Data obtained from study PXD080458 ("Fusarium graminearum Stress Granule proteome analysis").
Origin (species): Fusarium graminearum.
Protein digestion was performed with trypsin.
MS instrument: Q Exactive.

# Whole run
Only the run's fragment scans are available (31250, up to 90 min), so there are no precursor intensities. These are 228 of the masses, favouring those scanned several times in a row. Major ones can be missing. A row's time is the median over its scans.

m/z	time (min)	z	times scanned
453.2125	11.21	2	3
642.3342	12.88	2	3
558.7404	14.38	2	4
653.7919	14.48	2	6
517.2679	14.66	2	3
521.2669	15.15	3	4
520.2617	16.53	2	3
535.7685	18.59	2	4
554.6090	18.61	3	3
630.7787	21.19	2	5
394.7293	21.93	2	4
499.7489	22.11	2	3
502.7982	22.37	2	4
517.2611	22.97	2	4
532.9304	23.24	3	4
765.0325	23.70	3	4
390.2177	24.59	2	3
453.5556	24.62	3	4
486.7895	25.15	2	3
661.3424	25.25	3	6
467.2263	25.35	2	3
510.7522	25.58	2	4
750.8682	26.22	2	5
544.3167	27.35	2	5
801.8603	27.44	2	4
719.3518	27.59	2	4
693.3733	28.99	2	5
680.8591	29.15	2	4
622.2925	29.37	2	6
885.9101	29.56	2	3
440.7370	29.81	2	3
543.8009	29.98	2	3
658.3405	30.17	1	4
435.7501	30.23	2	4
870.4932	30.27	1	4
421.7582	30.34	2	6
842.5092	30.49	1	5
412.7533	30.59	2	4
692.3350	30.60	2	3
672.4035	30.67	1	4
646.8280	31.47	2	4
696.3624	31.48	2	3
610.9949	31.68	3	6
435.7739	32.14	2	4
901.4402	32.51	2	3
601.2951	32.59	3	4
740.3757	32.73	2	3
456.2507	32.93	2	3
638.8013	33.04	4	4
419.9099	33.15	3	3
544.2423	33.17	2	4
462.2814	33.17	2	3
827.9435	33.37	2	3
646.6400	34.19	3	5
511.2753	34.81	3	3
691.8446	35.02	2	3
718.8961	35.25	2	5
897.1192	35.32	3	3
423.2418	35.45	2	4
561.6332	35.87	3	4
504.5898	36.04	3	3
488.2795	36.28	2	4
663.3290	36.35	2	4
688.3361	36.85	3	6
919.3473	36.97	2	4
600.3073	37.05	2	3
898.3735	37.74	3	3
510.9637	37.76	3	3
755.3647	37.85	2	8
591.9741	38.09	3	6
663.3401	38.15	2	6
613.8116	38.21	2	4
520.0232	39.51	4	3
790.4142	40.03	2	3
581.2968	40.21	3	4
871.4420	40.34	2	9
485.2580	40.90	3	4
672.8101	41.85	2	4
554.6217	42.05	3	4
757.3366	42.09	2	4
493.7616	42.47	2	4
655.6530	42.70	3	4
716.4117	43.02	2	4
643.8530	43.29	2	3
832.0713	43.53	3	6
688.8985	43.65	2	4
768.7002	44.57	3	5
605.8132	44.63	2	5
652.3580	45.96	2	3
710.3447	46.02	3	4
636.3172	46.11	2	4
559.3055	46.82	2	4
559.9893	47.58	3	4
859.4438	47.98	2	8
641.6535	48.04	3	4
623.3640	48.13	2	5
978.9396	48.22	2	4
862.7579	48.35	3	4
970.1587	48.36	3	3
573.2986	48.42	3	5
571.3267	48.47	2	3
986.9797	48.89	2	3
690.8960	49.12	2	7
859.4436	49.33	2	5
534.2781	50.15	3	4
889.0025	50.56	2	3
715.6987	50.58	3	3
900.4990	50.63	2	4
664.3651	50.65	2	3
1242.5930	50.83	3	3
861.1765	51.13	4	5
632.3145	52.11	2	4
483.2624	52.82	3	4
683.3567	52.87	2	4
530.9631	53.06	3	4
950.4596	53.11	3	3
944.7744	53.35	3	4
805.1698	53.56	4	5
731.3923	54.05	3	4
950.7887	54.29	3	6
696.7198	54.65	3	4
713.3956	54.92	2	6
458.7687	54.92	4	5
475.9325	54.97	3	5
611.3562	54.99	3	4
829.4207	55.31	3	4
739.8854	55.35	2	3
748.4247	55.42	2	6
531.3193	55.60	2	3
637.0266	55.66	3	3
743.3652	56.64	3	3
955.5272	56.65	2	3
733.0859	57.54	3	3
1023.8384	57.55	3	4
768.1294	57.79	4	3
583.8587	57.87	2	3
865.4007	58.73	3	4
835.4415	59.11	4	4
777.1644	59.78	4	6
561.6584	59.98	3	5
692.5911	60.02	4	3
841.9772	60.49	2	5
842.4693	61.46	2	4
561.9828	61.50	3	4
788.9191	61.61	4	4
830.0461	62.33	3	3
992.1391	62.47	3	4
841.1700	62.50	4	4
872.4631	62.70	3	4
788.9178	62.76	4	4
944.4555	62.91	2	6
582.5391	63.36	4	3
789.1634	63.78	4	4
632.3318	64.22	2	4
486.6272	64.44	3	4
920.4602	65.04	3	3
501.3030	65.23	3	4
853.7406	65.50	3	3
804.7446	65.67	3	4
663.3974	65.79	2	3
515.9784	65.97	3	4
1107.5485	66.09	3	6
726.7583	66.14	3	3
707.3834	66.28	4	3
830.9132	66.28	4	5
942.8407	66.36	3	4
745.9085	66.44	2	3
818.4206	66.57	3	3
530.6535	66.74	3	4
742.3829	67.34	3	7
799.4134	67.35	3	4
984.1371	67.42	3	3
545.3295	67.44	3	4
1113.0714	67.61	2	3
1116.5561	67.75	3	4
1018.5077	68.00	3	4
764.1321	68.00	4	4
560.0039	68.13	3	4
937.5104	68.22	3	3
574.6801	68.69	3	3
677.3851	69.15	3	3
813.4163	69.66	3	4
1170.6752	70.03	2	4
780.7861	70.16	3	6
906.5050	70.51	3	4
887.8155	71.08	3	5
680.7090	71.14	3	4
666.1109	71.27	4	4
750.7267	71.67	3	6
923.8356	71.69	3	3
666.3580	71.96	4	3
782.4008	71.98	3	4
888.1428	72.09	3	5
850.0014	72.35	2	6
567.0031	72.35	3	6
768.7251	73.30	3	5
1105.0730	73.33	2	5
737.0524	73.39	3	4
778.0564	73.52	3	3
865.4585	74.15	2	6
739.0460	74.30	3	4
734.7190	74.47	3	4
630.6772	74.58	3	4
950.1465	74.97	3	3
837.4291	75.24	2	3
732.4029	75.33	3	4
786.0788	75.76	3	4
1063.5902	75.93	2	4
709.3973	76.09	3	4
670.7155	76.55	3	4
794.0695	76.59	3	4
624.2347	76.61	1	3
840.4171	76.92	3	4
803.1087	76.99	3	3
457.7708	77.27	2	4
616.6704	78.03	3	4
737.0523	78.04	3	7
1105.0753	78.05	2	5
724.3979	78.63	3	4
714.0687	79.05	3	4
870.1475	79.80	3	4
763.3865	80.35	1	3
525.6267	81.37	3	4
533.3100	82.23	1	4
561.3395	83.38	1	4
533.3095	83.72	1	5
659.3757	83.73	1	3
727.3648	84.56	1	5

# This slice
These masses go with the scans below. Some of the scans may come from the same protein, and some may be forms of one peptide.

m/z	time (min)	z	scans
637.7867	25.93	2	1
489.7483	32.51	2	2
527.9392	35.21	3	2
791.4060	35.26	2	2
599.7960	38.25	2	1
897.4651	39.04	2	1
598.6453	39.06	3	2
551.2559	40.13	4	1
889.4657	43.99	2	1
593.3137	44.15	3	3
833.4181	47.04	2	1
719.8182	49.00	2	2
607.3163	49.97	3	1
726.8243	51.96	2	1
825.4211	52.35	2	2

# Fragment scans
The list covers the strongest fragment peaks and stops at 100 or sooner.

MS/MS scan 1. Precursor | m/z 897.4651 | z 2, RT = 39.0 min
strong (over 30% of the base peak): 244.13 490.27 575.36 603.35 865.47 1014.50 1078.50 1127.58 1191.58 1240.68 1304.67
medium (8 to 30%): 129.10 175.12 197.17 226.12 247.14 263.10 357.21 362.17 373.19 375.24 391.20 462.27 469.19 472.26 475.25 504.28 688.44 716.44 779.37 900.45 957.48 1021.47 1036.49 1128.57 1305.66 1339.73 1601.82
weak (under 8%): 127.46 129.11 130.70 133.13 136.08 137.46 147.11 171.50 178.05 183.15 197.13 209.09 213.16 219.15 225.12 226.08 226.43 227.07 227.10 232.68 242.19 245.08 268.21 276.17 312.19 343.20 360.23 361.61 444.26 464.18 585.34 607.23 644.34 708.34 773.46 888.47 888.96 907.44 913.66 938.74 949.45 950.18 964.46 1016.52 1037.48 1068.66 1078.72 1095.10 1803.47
Peak annotations: y11 1078.50; y11-CH4SO 1014.50; y12-CH4SO 1127.58; y12 1191.58; b13 1304.67; b5 603.35; y13-CH4SO 1240.68; b2 244.13; b4 490.27; parent-CH4SO++ 865.47; a5 575.36; a4 462.27; b6 716.44; b3 391.20; y10-CH4SO 957.48; y10 1021.47; y3 375.24; internal DFV 362.17; a6 688.44; internal FV 247.14; internal DF 263.10; y1 175.12; b2-H2O 226.12; b16-H2O 1601.82; y7 779.37; b3-H2O 373.19; y14-CH4SO 1339.73; internal DFVI 475.25; b4-H2O 472.26; b7 773.46; y6 708.34; y9 964.46; parent-NH3++ 888.96; internal FVI 360.23; internal FV-CO 219.15; b9++ 444.26; parent-H2O++ 888.47; b5-H2O 585.34; b2-NH3 227.10; y8 907.44; y2 276.17; internal VI 213.16
Putative peptide: KDFVILGGGQAAM[Oxidation]DVTR
Est. probability: 0.99
Source protein: Eukaryotic translation initiation factor 3 subunit I (TIF34, A0A2H3FFC3, Gibberella zeae)

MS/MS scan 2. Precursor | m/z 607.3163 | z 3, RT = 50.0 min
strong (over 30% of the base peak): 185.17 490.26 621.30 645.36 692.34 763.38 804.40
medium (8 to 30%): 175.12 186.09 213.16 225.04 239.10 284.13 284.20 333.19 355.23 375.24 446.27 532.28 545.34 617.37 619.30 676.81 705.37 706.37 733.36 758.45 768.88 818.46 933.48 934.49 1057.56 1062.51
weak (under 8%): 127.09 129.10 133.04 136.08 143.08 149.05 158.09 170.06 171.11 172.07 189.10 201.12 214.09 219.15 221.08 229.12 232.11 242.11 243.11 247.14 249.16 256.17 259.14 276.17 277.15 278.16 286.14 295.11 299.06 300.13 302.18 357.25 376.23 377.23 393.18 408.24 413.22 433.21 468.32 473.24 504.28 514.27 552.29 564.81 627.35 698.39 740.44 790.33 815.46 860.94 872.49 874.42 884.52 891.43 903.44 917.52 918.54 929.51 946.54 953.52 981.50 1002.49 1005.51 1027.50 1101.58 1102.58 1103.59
Relative to scan 1, this peptide measures about 26.01 Da heavier. Shared peaks include scan 1's y1, y2 and y3.
Peak annotations: y6 692.34; y5 621.30; y7 763.38; y4 490.26; b5 645.36; y3 375.24; y1 175.12; b6 758.45; b4 532.28; b10 1057.56; internal ILG 284.20; a5 617.37; b5-H2O 627.35; y2-NH3 259.14; y2 276.17; b3 433.21; b9 929.51; b8 872.49; internal GGGQ 300.13; b2 286.14; b7 815.46; b1 171.11; y1-NH3 158.09; b4-H2O 514.27; y8-NH3 874.42; a4 504.28; b11++ 564.81; b6-H2O 740.44; internal GGQ 243.11; y4-NH3 473.24; internal GGG 172.07; b7++ 408.24; y8 891.43
Putative peptide: [Acetyl]-KDFVILGGGQAAMDVTR
Est. probability: 0.85
Close rivals: other, probability 0.15
Source protein: Eukaryotic translation initiation factor 3 subunit I (TIF34, A0A2H3FFC3, Gibberella zeae)

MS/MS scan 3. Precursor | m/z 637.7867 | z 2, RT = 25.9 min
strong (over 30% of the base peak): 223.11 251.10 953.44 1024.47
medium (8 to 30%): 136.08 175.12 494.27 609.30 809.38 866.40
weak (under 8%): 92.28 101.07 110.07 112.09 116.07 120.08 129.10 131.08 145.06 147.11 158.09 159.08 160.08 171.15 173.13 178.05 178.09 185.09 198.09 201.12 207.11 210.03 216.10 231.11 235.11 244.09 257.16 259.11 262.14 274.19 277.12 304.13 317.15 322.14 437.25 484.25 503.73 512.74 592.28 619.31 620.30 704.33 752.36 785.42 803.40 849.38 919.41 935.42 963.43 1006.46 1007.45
Peak annotations: a2 223.11; b2 251.10; y9 953.44; y10 1024.47; y8 866.40; y4 494.27; Imm-Y 136.08; y1 175.12; y7 809.38; y5 609.30; b3 322.14; internal AS 159.08; y10-H2O 1006.46; y6 752.36; internal AS-CO 131.08; y2 274.19; internal YA-CO 207.11; internal YA 235.11; y9-H2O 935.42; y2-NH3 257.16; internal ASG-H2O 198.09; y10-H2O++ 503.73; y10-NH3 1007.45; y3 437.25; b3-H2O 304.13; internal SG 145.06; y1-NH3 158.09; y5-NH3 592.28; internal ASG 216.10; y8-NH3 849.38; Imm-R-NH3 112.09; y10++ 512.74
Putative peptide: SYASGGE[Methyl]DGYVR
Est. probability: 0.90
Source protein: Eukaryotic translation initiation factor 3 subunit I (TIF34, A0A2H3FFC3, Gibberella zeae)

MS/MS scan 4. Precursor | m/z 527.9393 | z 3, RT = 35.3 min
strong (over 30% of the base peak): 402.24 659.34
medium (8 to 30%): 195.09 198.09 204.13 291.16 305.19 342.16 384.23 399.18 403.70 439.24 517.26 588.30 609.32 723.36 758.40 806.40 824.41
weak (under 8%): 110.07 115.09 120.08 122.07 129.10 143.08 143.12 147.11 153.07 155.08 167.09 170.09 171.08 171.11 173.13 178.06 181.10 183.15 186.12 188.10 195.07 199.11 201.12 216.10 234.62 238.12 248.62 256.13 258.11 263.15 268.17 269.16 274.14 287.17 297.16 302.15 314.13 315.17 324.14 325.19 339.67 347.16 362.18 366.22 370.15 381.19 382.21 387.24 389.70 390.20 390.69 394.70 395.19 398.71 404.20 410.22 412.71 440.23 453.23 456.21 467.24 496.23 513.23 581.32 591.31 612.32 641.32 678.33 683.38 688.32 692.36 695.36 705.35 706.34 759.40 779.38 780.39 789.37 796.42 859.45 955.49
Peak annotations: y4 402.24; y7 659.34; b6 609.32; b2 195.09; b8-H2O 806.40; b7 723.36; y6 588.30; y2 204.13; b8 824.41; y8 758.40; y5 517.26; b4 399.18; b8-H2O++ 403.70; y4-H2O 384.23; b3 342.16; internal NT-H2O 198.09; a6 581.32; internal TV-CO 173.13; b5 496.23; b8++ 412.71; b8-NH3++ 404.20; internal VA 171.11; internal NTV 315.17; y9 859.45; internal PT 199.11; b6-H2O 591.31; internal AAD 258.11; y1-H2O 129.10; internal NTV-H2O 297.16; y2-H2O 186.12; internal AA-CO 115.09; a2 167.09; internal NT 216.10; internal PLN 325.19; internal AA 143.08; b5++ 248.62; b3-H2O 324.14; internal TV 201.12; internal PTG 256.13; Imm-H 110.07; a7 695.36; Imm-F 120.08; y3-H2O 287.17; b7++ 362.18; internal GPLN 382.21; y13-NH3++ 612.32; y7-H2O 641.32; internal PTG-H2O 238.12; internal FGP 302.15; internal GP 155.08; internal PT-H2O 181.10; b7-NH3 706.34; internal GPL 268.17; internal VA-CO 143.12; b7-H2O 705.35; y10-H2O 955.49; y1 147.11; internal NT-CO 188.10; internal DPT 314.13
Putative peptide: GHFGPLNTVAADPTGK
Est. probability: 0.99
Source protein: Eukaryotic translation initiation factor 3 subunit I (TIF34, A0A2H3FFC3, Gibberella zeae)

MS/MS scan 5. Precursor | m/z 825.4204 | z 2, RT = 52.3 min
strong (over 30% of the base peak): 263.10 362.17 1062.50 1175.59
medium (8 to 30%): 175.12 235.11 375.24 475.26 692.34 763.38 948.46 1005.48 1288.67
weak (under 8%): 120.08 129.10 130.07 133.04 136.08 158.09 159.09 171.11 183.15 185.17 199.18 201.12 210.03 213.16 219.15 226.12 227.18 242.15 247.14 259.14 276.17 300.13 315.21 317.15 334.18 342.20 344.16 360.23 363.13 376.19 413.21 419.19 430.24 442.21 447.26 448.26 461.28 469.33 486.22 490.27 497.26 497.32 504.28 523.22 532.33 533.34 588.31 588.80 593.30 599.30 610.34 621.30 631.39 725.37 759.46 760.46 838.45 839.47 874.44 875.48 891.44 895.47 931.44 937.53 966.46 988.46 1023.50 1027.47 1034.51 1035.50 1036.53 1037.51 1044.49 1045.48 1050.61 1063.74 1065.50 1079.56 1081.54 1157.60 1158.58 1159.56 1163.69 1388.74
Against scan 1, this peptide measures about 144.09 Da lighter. Recurring here: scan 1's y1, y2 and y3.
Peak annotations: y11 1062.50; b3 362.17; b2 263.10; y12 1175.59; a2 235.11; y10 1005.48; b4 475.26; y13 1288.67; y3 375.24; y7 763.38; y9 948.46; y6 692.34; y1 175.12; y4 490.27; y5 621.30; Imm-F 120.08; y8 891.44; internal IL-CO 199.18; y2 276.17; internal VI-CO 185.17; internal VI 213.16; y11-NH3 1045.48; a4 447.26; internal IL 227.18; internal FV 247.14; a3 334.18; internal LG 171.11; y1-NH3 158.09; internal FVI 360.23; y11-H2O 1044.49; y10-NH3 988.46; internal GGGQ 300.13; internal FV-CO 219.15; y9-NH3 931.44; internal VT 201.12; b3-H2O 344.16; y2-NH3 259.14
Putative peptide: DFVILGGGQAAMDVTR
Est. probability: 0.99
Source protein: Eukaryotic translation initiation factor 3 subunit I (TIF34, A0A2H3FFC3, Gibberella zeae)

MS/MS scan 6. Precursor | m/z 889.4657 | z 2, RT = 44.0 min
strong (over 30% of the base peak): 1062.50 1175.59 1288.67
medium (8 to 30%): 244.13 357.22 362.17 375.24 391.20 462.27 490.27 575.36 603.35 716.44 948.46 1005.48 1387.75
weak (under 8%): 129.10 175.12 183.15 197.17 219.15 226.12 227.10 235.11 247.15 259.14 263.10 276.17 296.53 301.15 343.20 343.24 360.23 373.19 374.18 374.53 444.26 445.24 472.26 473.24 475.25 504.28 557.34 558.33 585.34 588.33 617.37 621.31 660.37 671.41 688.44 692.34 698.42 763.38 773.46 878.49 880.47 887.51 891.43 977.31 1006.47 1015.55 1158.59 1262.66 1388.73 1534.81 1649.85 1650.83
Compared with scan 1, the neutral mass is about 16.00 Da lighter. The peaks in common include that scan's b3, b4, b5, b6, b7, y1, y2 and y3. Shifted by that mass: that scan's b13 to 1288.67, y6 to 692.34, y7 to 763.38, y9 to 948.46, y10 to 1005.48.
Peak annotations: y11 1062.50; y12 1175.59; b13 1288.67; y10 1005.48; b5 603.35; b4 490.27; b2 244.13; a5 575.36; y3 375.24; b6 716.44; a4 462.27; internal DFV 362.17; y14 1387.75; y9 948.46; b3 391.20; y7 763.38; y15 1534.81; a6 688.44; y6 692.34; b2-H2O 226.12; internal DF 263.10; b7 773.46; internal FV 247.15; y1 175.12; internal DFVI 475.25; b3-H2O 373.19; y2 276.17; b4-H2O 472.26; b6-H2O 698.42; b3-NH3 374.18; y5 621.31; internal FVI 360.23; parent-H2O++ 880.47; internal FV-CO 219.15; b2-NH3 227.10; b9 887.51; b5-H2O 585.34; b4-NH3 473.24; internal DF-CO 235.11; y2-NH3 259.14
Putative peptide: KDFVILGGGQAAMDVTR
Est. probability: 0.99
Source protein: Eukaryotic translation initiation factor 3 subunit I (TIF34, A0A2H3FFC3, Gibberella zeae)

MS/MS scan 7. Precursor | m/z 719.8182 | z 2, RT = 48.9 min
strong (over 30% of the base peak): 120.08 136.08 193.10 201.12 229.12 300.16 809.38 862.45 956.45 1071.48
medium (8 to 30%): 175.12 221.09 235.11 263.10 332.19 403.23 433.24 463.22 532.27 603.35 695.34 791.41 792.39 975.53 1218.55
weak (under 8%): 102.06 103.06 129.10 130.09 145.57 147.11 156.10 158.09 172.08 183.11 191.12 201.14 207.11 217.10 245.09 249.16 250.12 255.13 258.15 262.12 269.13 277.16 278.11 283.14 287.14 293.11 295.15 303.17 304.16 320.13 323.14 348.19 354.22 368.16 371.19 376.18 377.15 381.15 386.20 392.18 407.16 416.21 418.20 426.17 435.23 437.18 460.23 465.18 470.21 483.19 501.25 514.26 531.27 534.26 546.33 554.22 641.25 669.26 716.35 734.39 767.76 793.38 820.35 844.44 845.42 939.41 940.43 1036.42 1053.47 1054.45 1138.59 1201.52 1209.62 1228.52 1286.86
Peak annotations: Imm-F 120.08; a2 193.10; Imm-Y 136.08; y8 1071.48; y7 956.45; y6 809.38; y5 695.34; y9 1218.55; b2 221.09; internal FD-CO 235.11; y1 175.12; internal FD 263.10; y4 532.27; y3 403.23; y2 304.16; internal FN 262.12; y2-NH3 287.14; y8-NH3 1054.45; b4 483.19; internal YFD 426.17; internal DFN 377.15; internal NYE 407.16; b3 368.16; y4-H2O 514.26; y8-H2O 1053.47; internal YE 293.11; internal NY 278.11; y1-NH3 158.09; y3-NH3 386.20; b4-H2O 465.18; y9-NH3 1201.52; y7-NH3++ 470.21; internal FNYE 554.22; internal NY-CO 250.12; Imm-E 102.06
Putative peptide: GYFDFNYEVER
Est. probability: 0.99
Source protein: Eukaryotic translation initiation factor 3 subunit I (TIF34, A0A2H3FFC3, Gibberella zeae)
Looks chimeric with: DIAYIAGMGLTGQK (2+), giving y1 147.11; b2 229.12; b3 300.16; y3 332.19; y4 433.24; b4 463.22; y5 546.33; y6 603.35; y7 734.39; y8 791.41; y9 862.45; y10 975.53; y11 1138.59

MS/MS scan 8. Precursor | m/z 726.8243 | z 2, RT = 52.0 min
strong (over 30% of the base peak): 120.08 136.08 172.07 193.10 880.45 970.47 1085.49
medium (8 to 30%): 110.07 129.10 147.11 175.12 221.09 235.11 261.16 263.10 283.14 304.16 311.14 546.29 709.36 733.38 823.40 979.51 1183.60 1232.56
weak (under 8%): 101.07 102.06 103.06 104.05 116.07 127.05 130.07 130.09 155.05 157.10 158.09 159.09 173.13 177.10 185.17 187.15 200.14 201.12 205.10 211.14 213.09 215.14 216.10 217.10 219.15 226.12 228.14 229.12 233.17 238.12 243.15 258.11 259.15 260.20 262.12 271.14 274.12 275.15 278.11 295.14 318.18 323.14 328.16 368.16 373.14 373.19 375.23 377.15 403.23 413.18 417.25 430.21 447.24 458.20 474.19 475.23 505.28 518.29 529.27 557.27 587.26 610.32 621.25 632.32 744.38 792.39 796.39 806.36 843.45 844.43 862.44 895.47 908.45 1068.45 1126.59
Peak annotations: Imm-F 120.08; a2 193.10; Imm-Y 136.08; y8 1085.49; y7 970.47; y6 823.40; y5 709.36; y9 1232.56; y1 175.12; b2 221.09; y4 546.29; internal FD 263.10; y2 304.16; internal FD-CO 235.11; y3 403.23; y6-NH3 806.36; internal VE-CO 201.12; b3 368.16; y1-NH3 158.09; internal FN 262.12; internal NY 278.11; internal VE 229.12; Imm-E 102.06; internal DFN 377.15
Putative peptide: GYFDFNYE[Methyl]VER
Est. probability: 0.45
Close rivals: GYFDFNYEVE[Methyl]R, probability 0.40
Source protein: Eukaryotic translation initiation factor 3 subunit I (TIF34, A0A2H3FFC3, Gibberella zeae)

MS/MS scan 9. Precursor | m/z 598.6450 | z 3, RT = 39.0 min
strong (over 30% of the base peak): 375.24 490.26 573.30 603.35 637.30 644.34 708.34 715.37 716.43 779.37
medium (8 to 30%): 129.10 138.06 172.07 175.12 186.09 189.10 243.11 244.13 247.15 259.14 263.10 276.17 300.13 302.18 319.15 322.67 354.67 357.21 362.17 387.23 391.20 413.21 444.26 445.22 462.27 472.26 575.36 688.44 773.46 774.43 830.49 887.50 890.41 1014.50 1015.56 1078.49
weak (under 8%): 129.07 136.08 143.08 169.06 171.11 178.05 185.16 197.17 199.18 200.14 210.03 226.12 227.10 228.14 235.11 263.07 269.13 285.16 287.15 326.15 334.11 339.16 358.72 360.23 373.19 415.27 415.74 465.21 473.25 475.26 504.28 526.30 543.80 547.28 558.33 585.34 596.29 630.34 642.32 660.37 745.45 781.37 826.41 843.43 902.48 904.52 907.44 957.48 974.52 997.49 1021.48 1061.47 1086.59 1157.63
Same neutral mass as scan 1, at another charge and at about the same time. Shared peaks include scan 1's y1, y2, y3, y6, y7, y8, y10 and y11.
Peak annotations: b4 490.26; y6 708.34; b5 603.35; y6-CH4SO 644.34; y7 779.37; y5 637.30; y7-CH4SO 715.37; y5-CH4SO 573.30; y3 375.24; b6 716.43; b10 1015.56; b2 244.13; a5 575.36; internal GQ 186.09; y2 276.17; y1 175.12; b9 887.50; internal DFV 362.17; y11-CH4SO 1014.50; b8 830.49; b7 773.46; b5++ 302.18; a4 462.27; y11 1078.49; a6 688.44; internal GGGQ 300.13; internal GGG 172.07; b3 391.20; b7++ 387.23; y8-H2O++ 445.22; y2-NH3 259.14; y6++ 354.67; y6-CH4SO++ 322.67; internal GGQ 243.11; internal FV 247.15; y8-NH3 890.41; internal DF 263.10; y5++ 319.15; b9++ 444.26; b4-H2O 472.26; b6++ 358.72; b11 1086.59; y5-CH4SO++ 287.15; y11-NH3 1061.47; b2-H2O 226.12; b8++ 415.74; y8-CH4SO 843.43; b4-NH3 473.25; b12 1157.63; internal DFVI 475.26; internal LG 171.11; y10-CH4SO 957.48; internal DF-CO 235.11; b3-H2O 373.19; b11++ 543.80; y12++ 596.29; internal FVI 360.23; y10 1021.48; internal LGG 228.14; internal LGGG 285.16; internal AA 143.08; b5-H2O 585.34; internal AM[Oxidation]D 334.11; b2-NH3 227.10; y8 907.44
Putative peptide: KDFVILGGGQAAM[Oxidation]DVTR
Est. probability: 0.99
Source protein: Eukaryotic translation initiation factor 3 subunit I (TIF34, A0A2H3FFC3, Gibberella zeae)

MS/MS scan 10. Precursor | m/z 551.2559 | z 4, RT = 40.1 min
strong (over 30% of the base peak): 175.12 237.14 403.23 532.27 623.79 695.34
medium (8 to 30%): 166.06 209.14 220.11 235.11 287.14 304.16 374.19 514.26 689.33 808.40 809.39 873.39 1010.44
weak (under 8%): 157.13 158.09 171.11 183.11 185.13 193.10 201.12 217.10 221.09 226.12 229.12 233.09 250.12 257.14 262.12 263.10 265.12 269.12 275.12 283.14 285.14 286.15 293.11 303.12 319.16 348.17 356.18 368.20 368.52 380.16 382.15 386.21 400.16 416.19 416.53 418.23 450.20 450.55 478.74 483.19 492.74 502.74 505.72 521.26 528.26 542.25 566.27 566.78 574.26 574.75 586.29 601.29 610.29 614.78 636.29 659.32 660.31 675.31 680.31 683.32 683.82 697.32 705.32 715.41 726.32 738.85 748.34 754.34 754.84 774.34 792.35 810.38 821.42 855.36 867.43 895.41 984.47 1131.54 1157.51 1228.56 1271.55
Against scan 7, this peptide measures about 763.37 Da heavier. Shared peaks include that scan's y1, y2, y3, y4, y5 and y6. Moved by the same mass: that scan's b2 to 984.47 (b8 here), b3 to 1131.54 (b9 here).
Peak annotations: y3 403.23; y4 532.27; b2 237.14; y1 175.12; y5 695.34; b10++ 623.79; y2 304.16; y4-H2O 514.26; b3 374.19; y2-NH3 287.14; y6 809.39; internal FD-CO 235.11; a2 209.14; internal FD 263.10; y6-NH3 792.35; b11++ 697.32; internal EV-CO 201.12; b10-H2O++ 614.78; internal EV 229.12; b5 636.29; b9++ isotope 566.78; internal YE 293.11; b10+++ isotope 416.53; b8 984.47; b9++ 566.27; b3-H2O 356.18; internal GY-CO 193.10; internal HF 285.14; internal YE-CO 265.12; b4 521.26; b12++ 754.34; b10+++ 416.19; y3-NH3 386.21; b8++ 492.74; internal HFD 400.16; y1-NH3 158.09; internal HH 275.12; internal GY 221.09; y2-H2O 286.15; b9 1131.54; internal HFDK 528.26; internal HF-CO 257.14; internal FN 262.12; y5++ 348.17; internal GYFD 483.19; b10-H2O 1228.56
Putative peptide: VHHFDKGYFDFNYEVER
Est. probability: 0.99
Source protein: Eukaryotic translation initiation factor 3 subunit I (TIF34, A0A2H3FFC3, Gibberella zeae)

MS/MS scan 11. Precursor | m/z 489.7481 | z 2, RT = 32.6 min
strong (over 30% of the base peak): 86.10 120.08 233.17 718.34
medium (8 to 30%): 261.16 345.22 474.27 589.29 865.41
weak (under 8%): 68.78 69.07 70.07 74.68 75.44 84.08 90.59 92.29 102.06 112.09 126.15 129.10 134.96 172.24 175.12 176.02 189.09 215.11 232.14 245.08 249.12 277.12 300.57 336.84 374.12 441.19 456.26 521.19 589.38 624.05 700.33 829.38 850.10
Peak annotations: Imm-L/I 86.10; y6 718.34; Imm-F 120.08; a2 233.17; y7 865.41; y5 589.29; y4 474.27; y3 345.22; b2 261.16; y1 175.12; y6-H2O 700.33; internal FE-CO 249.12; internal FE 277.12; y2 232.14; y2-NH3 215.11; internal EDE 374.12; internal ED 245.08; Imm-R-NH3 112.09; internal FEDE 521.19; y4-H2O 456.26; Imm-E 102.06
Putative peptide: IFEDEIGR
Est. probability: 0.99
Source protein: Eukaryotic translation initiation factor 3 subunit I (TIF34, A0A2H3FFC3, Gibberella zeae)

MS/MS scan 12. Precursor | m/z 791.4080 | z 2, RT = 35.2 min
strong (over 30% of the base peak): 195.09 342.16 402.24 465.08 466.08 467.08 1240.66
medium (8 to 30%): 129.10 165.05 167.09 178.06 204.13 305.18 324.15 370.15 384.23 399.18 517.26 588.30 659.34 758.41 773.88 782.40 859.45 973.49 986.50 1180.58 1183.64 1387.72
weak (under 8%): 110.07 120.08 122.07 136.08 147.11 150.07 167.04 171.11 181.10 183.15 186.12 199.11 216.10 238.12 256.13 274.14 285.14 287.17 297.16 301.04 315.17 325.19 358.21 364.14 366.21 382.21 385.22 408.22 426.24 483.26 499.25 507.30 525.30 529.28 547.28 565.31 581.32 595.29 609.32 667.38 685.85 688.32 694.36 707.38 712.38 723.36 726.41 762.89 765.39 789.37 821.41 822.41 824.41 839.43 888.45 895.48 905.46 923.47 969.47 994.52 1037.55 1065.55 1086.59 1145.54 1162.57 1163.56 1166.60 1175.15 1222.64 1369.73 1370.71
Same neutral mass as scan 4, in a different charge state and at about the same time. Recurring here: scan 4's y1, y2, y4, y5, y6, y7, y8 and y9.
Peak annotations: b2 195.09; y4 402.24; b3 342.16; y13 1240.66; b12 1180.58; y14 1387.72; y7 659.34; y2 204.13; a2 167.09; y12 1183.64; b4 399.18; y5 517.26; y3 305.18; y6 588.30; y8 758.41; b3-H2O 324.15; y10 973.49; parent-H2O++ 782.40; y4-H2O 384.23; y9 859.45; y1-H2O 129.10; b7 723.36; b8 824.41; b10 994.52; b9 923.47; internal NTV 315.17; b11 1065.55; b6 609.32; Imm-H 110.07; b12-NH3 1163.56; y1 147.11; internal GPLN 382.21; y15++ 762.89; y14-NH3 1370.71; internal PT 199.11; internal NTV-H2O 297.16; internal VA 171.11; y2-H2O 186.12; internal PLN 325.19; internal PLNTV 525.30; b12-H2O 1162.57; a6 581.32; y5-H2O 499.25; b9-H2O 905.46; y13-H2O 1222.64; y11 1086.59; internal PTG 256.13; internal PT-H2O 181.10; a11 1037.55; y14++ 694.36; y3-H2O 287.17; internal PTG-H2O 238.12; Imm-F 120.08; y12-NH3 1166.60; a9 895.48; internal HF 285.14; internal PLNT 426.24; y14-NH3++ 685.85; internal NT 216.10
Putative peptide: GHFGPLNTVAADPTGK
Est. probability: 0.99
Source protein: Eukaryotic translation initiation factor 3 subunit I (TIF34, A0A2H3FFC3, Gibberella zeae)

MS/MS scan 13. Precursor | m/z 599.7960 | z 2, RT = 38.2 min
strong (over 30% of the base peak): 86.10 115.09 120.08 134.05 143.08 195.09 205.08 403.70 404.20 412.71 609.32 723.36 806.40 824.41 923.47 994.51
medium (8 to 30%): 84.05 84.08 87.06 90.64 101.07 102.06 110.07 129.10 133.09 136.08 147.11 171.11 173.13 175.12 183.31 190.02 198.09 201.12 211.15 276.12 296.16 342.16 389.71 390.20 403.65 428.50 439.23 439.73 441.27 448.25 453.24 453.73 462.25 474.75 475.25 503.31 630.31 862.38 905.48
Compared with scan 4, the neutral mass is about 383.22 Da lighter. Shared peaks include that scan's b2, b3, b6, b7, b8 and b8++. Moved by the same mass: that scan's y5 to 134.05 (y1 here), y6 to 205.08 (y2 here), y7 to 276.12 (y3 here).
Peak annotations: internal AA 143.08; b8-H2O++ 403.70; y2 205.08; b8 824.41; b8-H2O 806.40; y1 134.05; Imm-L/I 86.10; b8++ 412.71; b6 609.32; Imm-F 120.08; b9 923.47; b7 723.36; internal AA-CO 115.09; b2 195.09; b10 994.51; b8-NH3++ 404.20; internal TV-CO 173.13; b9-H2O++ 453.24; Imm-N 87.06; y3 276.12; b9-NH3++ 453.73; Imm-H 110.07; internal VA 171.11; internal TV 201.12; b3 342.16; internal PL 211.15; b6-H2O++ 296.16
Putative peptide: GHFGPLNTVAAD
Est. probability: 0.99
Source protein: Eukaryotic translation initiation factor 3 subunit I (TIF34, A0A2H3FFC3, Gibberella zeae)

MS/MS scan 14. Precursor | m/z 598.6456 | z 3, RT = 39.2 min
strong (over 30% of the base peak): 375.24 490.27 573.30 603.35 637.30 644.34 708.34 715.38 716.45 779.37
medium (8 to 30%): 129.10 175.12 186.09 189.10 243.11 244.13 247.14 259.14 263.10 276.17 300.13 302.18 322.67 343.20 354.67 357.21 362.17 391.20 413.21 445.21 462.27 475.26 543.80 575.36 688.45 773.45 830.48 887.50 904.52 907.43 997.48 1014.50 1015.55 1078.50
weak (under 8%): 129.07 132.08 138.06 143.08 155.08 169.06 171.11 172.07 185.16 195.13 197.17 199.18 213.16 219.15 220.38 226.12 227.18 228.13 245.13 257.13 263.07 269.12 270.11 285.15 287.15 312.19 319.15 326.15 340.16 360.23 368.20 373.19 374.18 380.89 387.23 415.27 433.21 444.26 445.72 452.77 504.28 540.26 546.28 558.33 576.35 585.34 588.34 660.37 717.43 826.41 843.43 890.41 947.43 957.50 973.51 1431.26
The same neutral mass as scan 1, in a different charge state and at about the same time. Shared peaks include that scan's b7, y1, y2, y3, y6, y7, y8 and y11.
Peak annotations: b4 490.27; y6-CH4SO 644.34; y6 708.34; b5 603.35; y7 779.37; y7-CH4SO 715.38; y5 637.30; y5-CH4SO 573.30; y3 375.24; y1 175.12; y2 276.17; b2 244.13; a5 575.36; internal GQ 186.09; b10 1015.55; y8-H2O++ 445.21; internal DFV 362.17; y11-CH4SO 1014.50; y11 1078.50; b9 887.50; b7 773.45; internal DF 263.10; y6++ 354.67; b3 391.20; b8 830.48; internal GGQ 243.11; internal GGGQ 300.13; b5++ 302.18; y2-NH3 259.14; internal FV 247.14; y6-CH4SO++ 322.67; internal DFVI 475.26; a4 462.27; b11++ 543.80; y8 907.43; y8-CH4SO 843.43; y5-CH4SO++ 287.15; b2-H2O 226.12; internal GGG 172.07; y9-NH3 947.43; y8-NH3 890.41; internal IL-CO 199.18; internal FV-CO 219.15; b7++ 387.23; internal FVI 360.23; b3-H2O 373.19; b5-H2O 585.34; internal IL 227.18; internal VI 213.16; internal LGGG 285.15; y5++ 319.15; b3-NH3 374.18; internal LGG 228.13; internal AA 143.08; internal LG 171.11; internal VI-CO 185.16; internal GQA 257.13
Putative peptide: KDFVILGGGQAAM[Oxidation]DVTR
Est. probability: 0.99
Source protein: Eukaryotic translation initiation factor 3 subunit I (TIF34, A0A2H3FFC3, Gibberella zeae)

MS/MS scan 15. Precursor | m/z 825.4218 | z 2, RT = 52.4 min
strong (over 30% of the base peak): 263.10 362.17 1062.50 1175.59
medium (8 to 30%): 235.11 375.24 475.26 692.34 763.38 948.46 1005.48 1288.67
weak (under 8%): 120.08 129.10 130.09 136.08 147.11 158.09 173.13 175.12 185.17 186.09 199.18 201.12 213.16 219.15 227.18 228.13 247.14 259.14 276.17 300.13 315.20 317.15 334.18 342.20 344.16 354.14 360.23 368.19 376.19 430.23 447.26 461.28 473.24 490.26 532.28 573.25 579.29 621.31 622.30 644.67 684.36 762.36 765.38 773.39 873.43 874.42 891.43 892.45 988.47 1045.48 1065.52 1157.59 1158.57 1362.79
The same precursor as scan 5 and at about the same time. Recurring here: scan 5's y6, y7, y8, y9, y10, y11, y12 and y13.
Peak annotations: y11 1062.50; b3 362.17; b2 263.10; y12 1175.59; a2 235.11; y10 1005.48; b4 475.26; y13 1288.67; y3 375.24; y7 763.38; y6 692.34; y9 948.46; y1 175.12; y8 891.43; Imm-F 120.08; y5 621.31; y4 490.26; internal IL-CO 199.18; y11-NH3 1045.48; y2 276.17; internal VI-CO 185.17; internal VI 213.16; internal FV 247.14; internal IL 227.18; a4 447.26; y8-NH3 874.42; a3 334.18; internal VT 201.12; internal FV-CO 219.15; internal FVI 360.23; y8-H2O 873.43; internal GQ 186.09; y12-NH3 1158.57; y4-NH3 473.24; y2-NH3 259.14; y12-H2O++ 579.29; y1-NH3 158.09; internal LGG 228.13; internal VT-CO 173.13; b3-H2O 344.16; internal GGGQ 300.13
Putative peptide: DFVILGGGQAAMDVTR
Est. probability: 0.99
Source protein: Eukaryotic translation initiation factor 3 subunit I (TIF34, A0A2H3FFC3, Gibberella zeae)

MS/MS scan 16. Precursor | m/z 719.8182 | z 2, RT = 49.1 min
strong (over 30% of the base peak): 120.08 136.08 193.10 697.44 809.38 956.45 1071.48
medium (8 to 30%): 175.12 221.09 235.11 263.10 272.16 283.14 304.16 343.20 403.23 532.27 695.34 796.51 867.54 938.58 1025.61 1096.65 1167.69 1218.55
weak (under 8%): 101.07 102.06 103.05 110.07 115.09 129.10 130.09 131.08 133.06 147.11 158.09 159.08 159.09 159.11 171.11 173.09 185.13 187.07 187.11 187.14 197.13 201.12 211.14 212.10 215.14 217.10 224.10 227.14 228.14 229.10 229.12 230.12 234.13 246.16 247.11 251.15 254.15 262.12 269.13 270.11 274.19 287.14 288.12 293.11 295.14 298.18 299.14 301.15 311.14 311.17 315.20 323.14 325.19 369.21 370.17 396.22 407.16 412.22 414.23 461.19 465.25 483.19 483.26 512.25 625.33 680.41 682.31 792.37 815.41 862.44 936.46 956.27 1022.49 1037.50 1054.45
The same precursor as scan 7 and at about the same time. Recurring here: that scan's y2, y3, y4, y5, y6, y7, y8 and y9.
Peak annotations: Imm-F 120.08; a2 193.10; Imm-Y 136.08; y8 1071.48; y7 956.45; y6 809.38; y9 1218.55; y1 175.12; y5 695.34; b2 221.09; internal FD 263.10; y4 532.27; y3 403.23; internal YF-CO 283.14; internal FD-CO 235.11; y2 304.16; internal EV-CO 201.12; y8-NH3 1054.45; y1-NH3 158.09; b4 483.19; internal EV 229.12; internal YF 311.14; y2-NH3 287.14; Imm-E 102.06; internal YE 293.11; internal FN-CO 234.13; internal NYE 407.16; internal FN 262.12
Putative peptide: GYFDFNYEVER
Est. probability: 0.99
Source protein: Eukaryotic translation initiation factor 3 subunit I (TIF34, A0A2H3FFC3, Gibberella zeae)

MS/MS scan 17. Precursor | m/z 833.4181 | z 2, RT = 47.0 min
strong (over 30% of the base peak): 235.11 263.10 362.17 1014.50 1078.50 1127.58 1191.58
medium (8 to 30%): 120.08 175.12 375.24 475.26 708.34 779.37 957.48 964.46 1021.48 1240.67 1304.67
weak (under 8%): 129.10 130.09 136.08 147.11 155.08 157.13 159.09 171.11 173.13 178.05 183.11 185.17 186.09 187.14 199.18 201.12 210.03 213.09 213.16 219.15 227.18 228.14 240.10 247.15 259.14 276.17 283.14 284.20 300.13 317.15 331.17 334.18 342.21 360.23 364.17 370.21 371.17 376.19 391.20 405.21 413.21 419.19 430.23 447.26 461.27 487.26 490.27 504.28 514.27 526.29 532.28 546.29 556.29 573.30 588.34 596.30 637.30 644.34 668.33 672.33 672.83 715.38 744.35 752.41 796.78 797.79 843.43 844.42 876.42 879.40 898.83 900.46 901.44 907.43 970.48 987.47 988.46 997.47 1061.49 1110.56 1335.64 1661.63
Against scan 15, the neutral mass is about 15.99 Da heavier. Recurring here: that scan's b2, b3, b4, y1, y2, y3 and y4. Moved by the same mass: that scan's y5 to 637.30, y6 to 708.34, y7 to 779.37, y8 to 907.43, y9 to 964.46.
Peak annotations: b3 362.17; b2 263.10; y11 1078.50; y11-CH4SO 1014.50; y12 1191.58; y12-CH4SO 1127.58; a2 235.11; b4 475.26; y10 1021.48; y10-CH4SO 957.48; y7 779.37; y3 375.24; y13 1304.67; y13-CH4SO 1240.67; y1 175.12; y9 964.46; y6 708.34; Imm-F 120.08; y9-CH4SO 900.46; y4 490.27; y7-CH4SO 715.38; y6-CH4SO 644.34; y5 637.30; internal VI 213.16; internal IL-CO 199.18; y2 276.17; a4 447.26; internal VI-CO 185.17; internal IL 227.18; y8 907.43; a3 334.18; y12++ 596.30; internal FV 247.15; y5-CH4SO 573.30; internal FV-CO 219.15; internal FVI 360.23; internal GGGQ 300.13; y8-CH4SO 843.43; internal VT 201.12; y2-NH3 259.14; internal GQ 186.09; b5 588.34; internal VT-CO 173.13; internal VT-H2O 183.11; internal ILG 284.20; internal LG 171.11; internal LGG 228.14
Putative peptide: DFVILGGGQAAM[Oxidation]DVTR
Est. probability: 0.99
Source protein: Eukaryotic translation initiation factor 3 subunit I (TIF34, A0A2H3FFC3, Gibberella zeae)

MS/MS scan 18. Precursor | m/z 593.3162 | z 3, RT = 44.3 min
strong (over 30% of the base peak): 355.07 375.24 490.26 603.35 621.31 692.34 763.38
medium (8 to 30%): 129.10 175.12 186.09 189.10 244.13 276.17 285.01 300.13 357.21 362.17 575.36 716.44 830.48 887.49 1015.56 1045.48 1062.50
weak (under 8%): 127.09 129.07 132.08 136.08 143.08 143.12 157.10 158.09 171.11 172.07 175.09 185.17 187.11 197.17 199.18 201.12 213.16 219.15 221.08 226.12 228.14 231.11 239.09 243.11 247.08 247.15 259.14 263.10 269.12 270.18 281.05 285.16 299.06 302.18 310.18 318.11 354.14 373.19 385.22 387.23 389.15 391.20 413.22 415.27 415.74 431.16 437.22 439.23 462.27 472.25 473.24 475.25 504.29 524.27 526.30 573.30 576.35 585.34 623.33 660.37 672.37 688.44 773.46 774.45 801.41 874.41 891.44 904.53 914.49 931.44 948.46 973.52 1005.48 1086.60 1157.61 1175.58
Same neutral mass as scan 6, in a different charge state and at about the same time. Shared peaks include scan 6's y3, y5, y6, y7, y9, y10, y11 and y12.
Peak annotations: y6 692.34; y5 621.31; y7 763.38; b4 490.26; b5 603.35; y3 375.24; b6 716.44; b10 1015.56; y1 175.12; y11 1062.50; b2 244.13; internal GQ 186.09; a5 575.36; internal DFV 362.17; b8 830.48; b9 887.49; y11-NH3 1045.48; internal GGGQ 300.13; y2 276.17; y8-NH3 874.41; y8 891.44; y2-NH3 259.14; internal AMD 318.11; b7 773.46; internal GGQ 243.11; b3 391.20; a4 462.27; b5++ 302.18; a6 688.44; y8-H2O++ 437.22; internal FV 247.15; y9 948.46; y9-NH3 931.44; internal DF 263.10; b11 1086.60; b7++ 387.23; internal GGG 172.07; y10 1005.48; internal VI-CO 185.17; b4-H2O 472.25; internal MD 247.08; internal DFVI 475.25; internal LG-CO 143.12; b2-H2O 226.12; internal LGG 228.14; internal LG 171.11; internal AAMD 389.15; b3-H2O 373.19; internal FV-CO 219.15; b4-NH3 473.24; y1-NH3 158.09; internal VT 201.12; internal AA 143.08; internal LGGG 285.16; y12 1175.58; internal VI 213.16; b8++ 415.74; b5-H2O 585.34
Putative peptide: KDFVILGGGQAAMDVTR
Est. probability: 0.99
Source protein: Eukaryotic translation initiation factor 3 subunit I (TIF34, A0A2H3FFC3, Gibberella zeae)

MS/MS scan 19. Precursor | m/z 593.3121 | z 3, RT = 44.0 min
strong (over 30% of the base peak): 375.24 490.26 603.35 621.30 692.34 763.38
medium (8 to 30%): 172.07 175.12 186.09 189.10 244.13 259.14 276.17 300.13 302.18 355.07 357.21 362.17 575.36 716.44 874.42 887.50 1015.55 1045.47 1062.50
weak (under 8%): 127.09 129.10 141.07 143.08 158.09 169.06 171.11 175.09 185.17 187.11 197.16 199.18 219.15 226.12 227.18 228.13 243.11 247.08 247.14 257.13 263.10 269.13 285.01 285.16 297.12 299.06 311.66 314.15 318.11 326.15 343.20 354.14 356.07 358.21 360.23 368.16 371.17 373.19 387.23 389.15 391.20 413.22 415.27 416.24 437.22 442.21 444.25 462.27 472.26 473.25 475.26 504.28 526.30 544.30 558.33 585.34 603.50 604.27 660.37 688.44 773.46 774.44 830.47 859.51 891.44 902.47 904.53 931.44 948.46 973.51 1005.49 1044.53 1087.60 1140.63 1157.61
Same neutral mass as scan 6, at another charge and at about the same time. Recurring here: that scan's y2, y3, y5, y6, y7, y9, y10 and y11.
Peak annotations: y6 692.34; y7 763.38; y5 621.30; b4 490.26; b5 603.35; y3 375.24; b6 716.44; b2 244.13; y1 175.12; b10 1015.55; y11 1062.50; internal GQ 186.09; a5 575.36; b9 887.50; y2-NH3 259.14; y11-NH3 1045.47; internal DFV 362.17; y2 276.17; internal GGGQ 300.13; b5++ 302.18; y8-NH3 874.42; internal GGG 172.07; a4 462.27; b7 773.46; internal AMD 318.11; internal DF 263.10; internal GGQ 243.11; a6 688.44; b3 391.20; y8 891.44; b8 830.47; b4-H2O 472.26; internal DFVI 475.26; y8-H2O++ 437.22; internal IL-CO 199.18; b7++ 387.23; b4-NH3 473.25; y3-NH3 358.21; internal LGG 228.13; b2-H2O 226.12; b5-H2O 585.34; y1-NH3 158.09; internal MD 247.08; y9-NH3 931.44; internal FV 247.14; internal FVI 360.23; y9 948.46; internal FV-CO 219.15; internal LGGG 285.16; y10 1005.49; b9++ 444.25; internal GQA 257.13; y5-NH3 604.27; internal AA 143.08; internal GGQA 314.15; internal LG 171.11; a9 859.51; b3-H2O 373.19; internal IL 227.18
Putative peptide: KDFVILGGGQAAMDVTR
Est. probability: 0.99
Source protein: Eukaryotic translation initiation factor 3 subunit I (TIF34, A0A2H3FFC3, Gibberella zeae)

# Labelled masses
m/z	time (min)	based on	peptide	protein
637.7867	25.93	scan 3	SYASGGE[Methyl]DGYVR	TIF34
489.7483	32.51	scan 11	IFEDEIGR	TIF34
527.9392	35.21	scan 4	GHFGPLNTVAADPTGK	TIF34
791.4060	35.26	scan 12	GHFGPLNTVAADPTGK	TIF34
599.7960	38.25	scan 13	GHFGPLNTVAAD	TIF34
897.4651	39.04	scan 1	KDFVILGGGQAAM[Oxidation]DVTR	TIF34
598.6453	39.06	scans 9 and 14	KDFVILGGGQAAM[Oxidation]DVTR	TIF34
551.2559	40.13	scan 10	VHHFDKGYFDFNYEVER	TIF34
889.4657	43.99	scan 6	KDFVILGGGQAAMDVTR	TIF34
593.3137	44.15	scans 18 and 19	KDFVILGGGQAAMDVTR	TIF34
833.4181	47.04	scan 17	DFVILGGGQAAM[Oxidation]DVTR	TIF34
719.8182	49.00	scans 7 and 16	GYFDFNYEVER	TIF34
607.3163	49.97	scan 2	[Acetyl]-KDFVILGGGQAAMDVTR	TIF34
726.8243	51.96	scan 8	GYFDFNYE[Methyl]VER (site uncertain)	TIF34
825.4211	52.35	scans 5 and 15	DFVILGGGQAAMDVTR	TIF34

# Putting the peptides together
- Scans 1, 2, 3, 4, 5, 6, 7, 8, 9, 10, 11, 12, 13, 14, 15, 16, 17, 18 and 19: 8 peptides of Eukaryotic translation initiation factor 3 subunit I (TIF34, A0A2H3FFC3, Gibberella zeae). These scans cover residues 244-260, 276-283 and 286-330 of its 337 residues.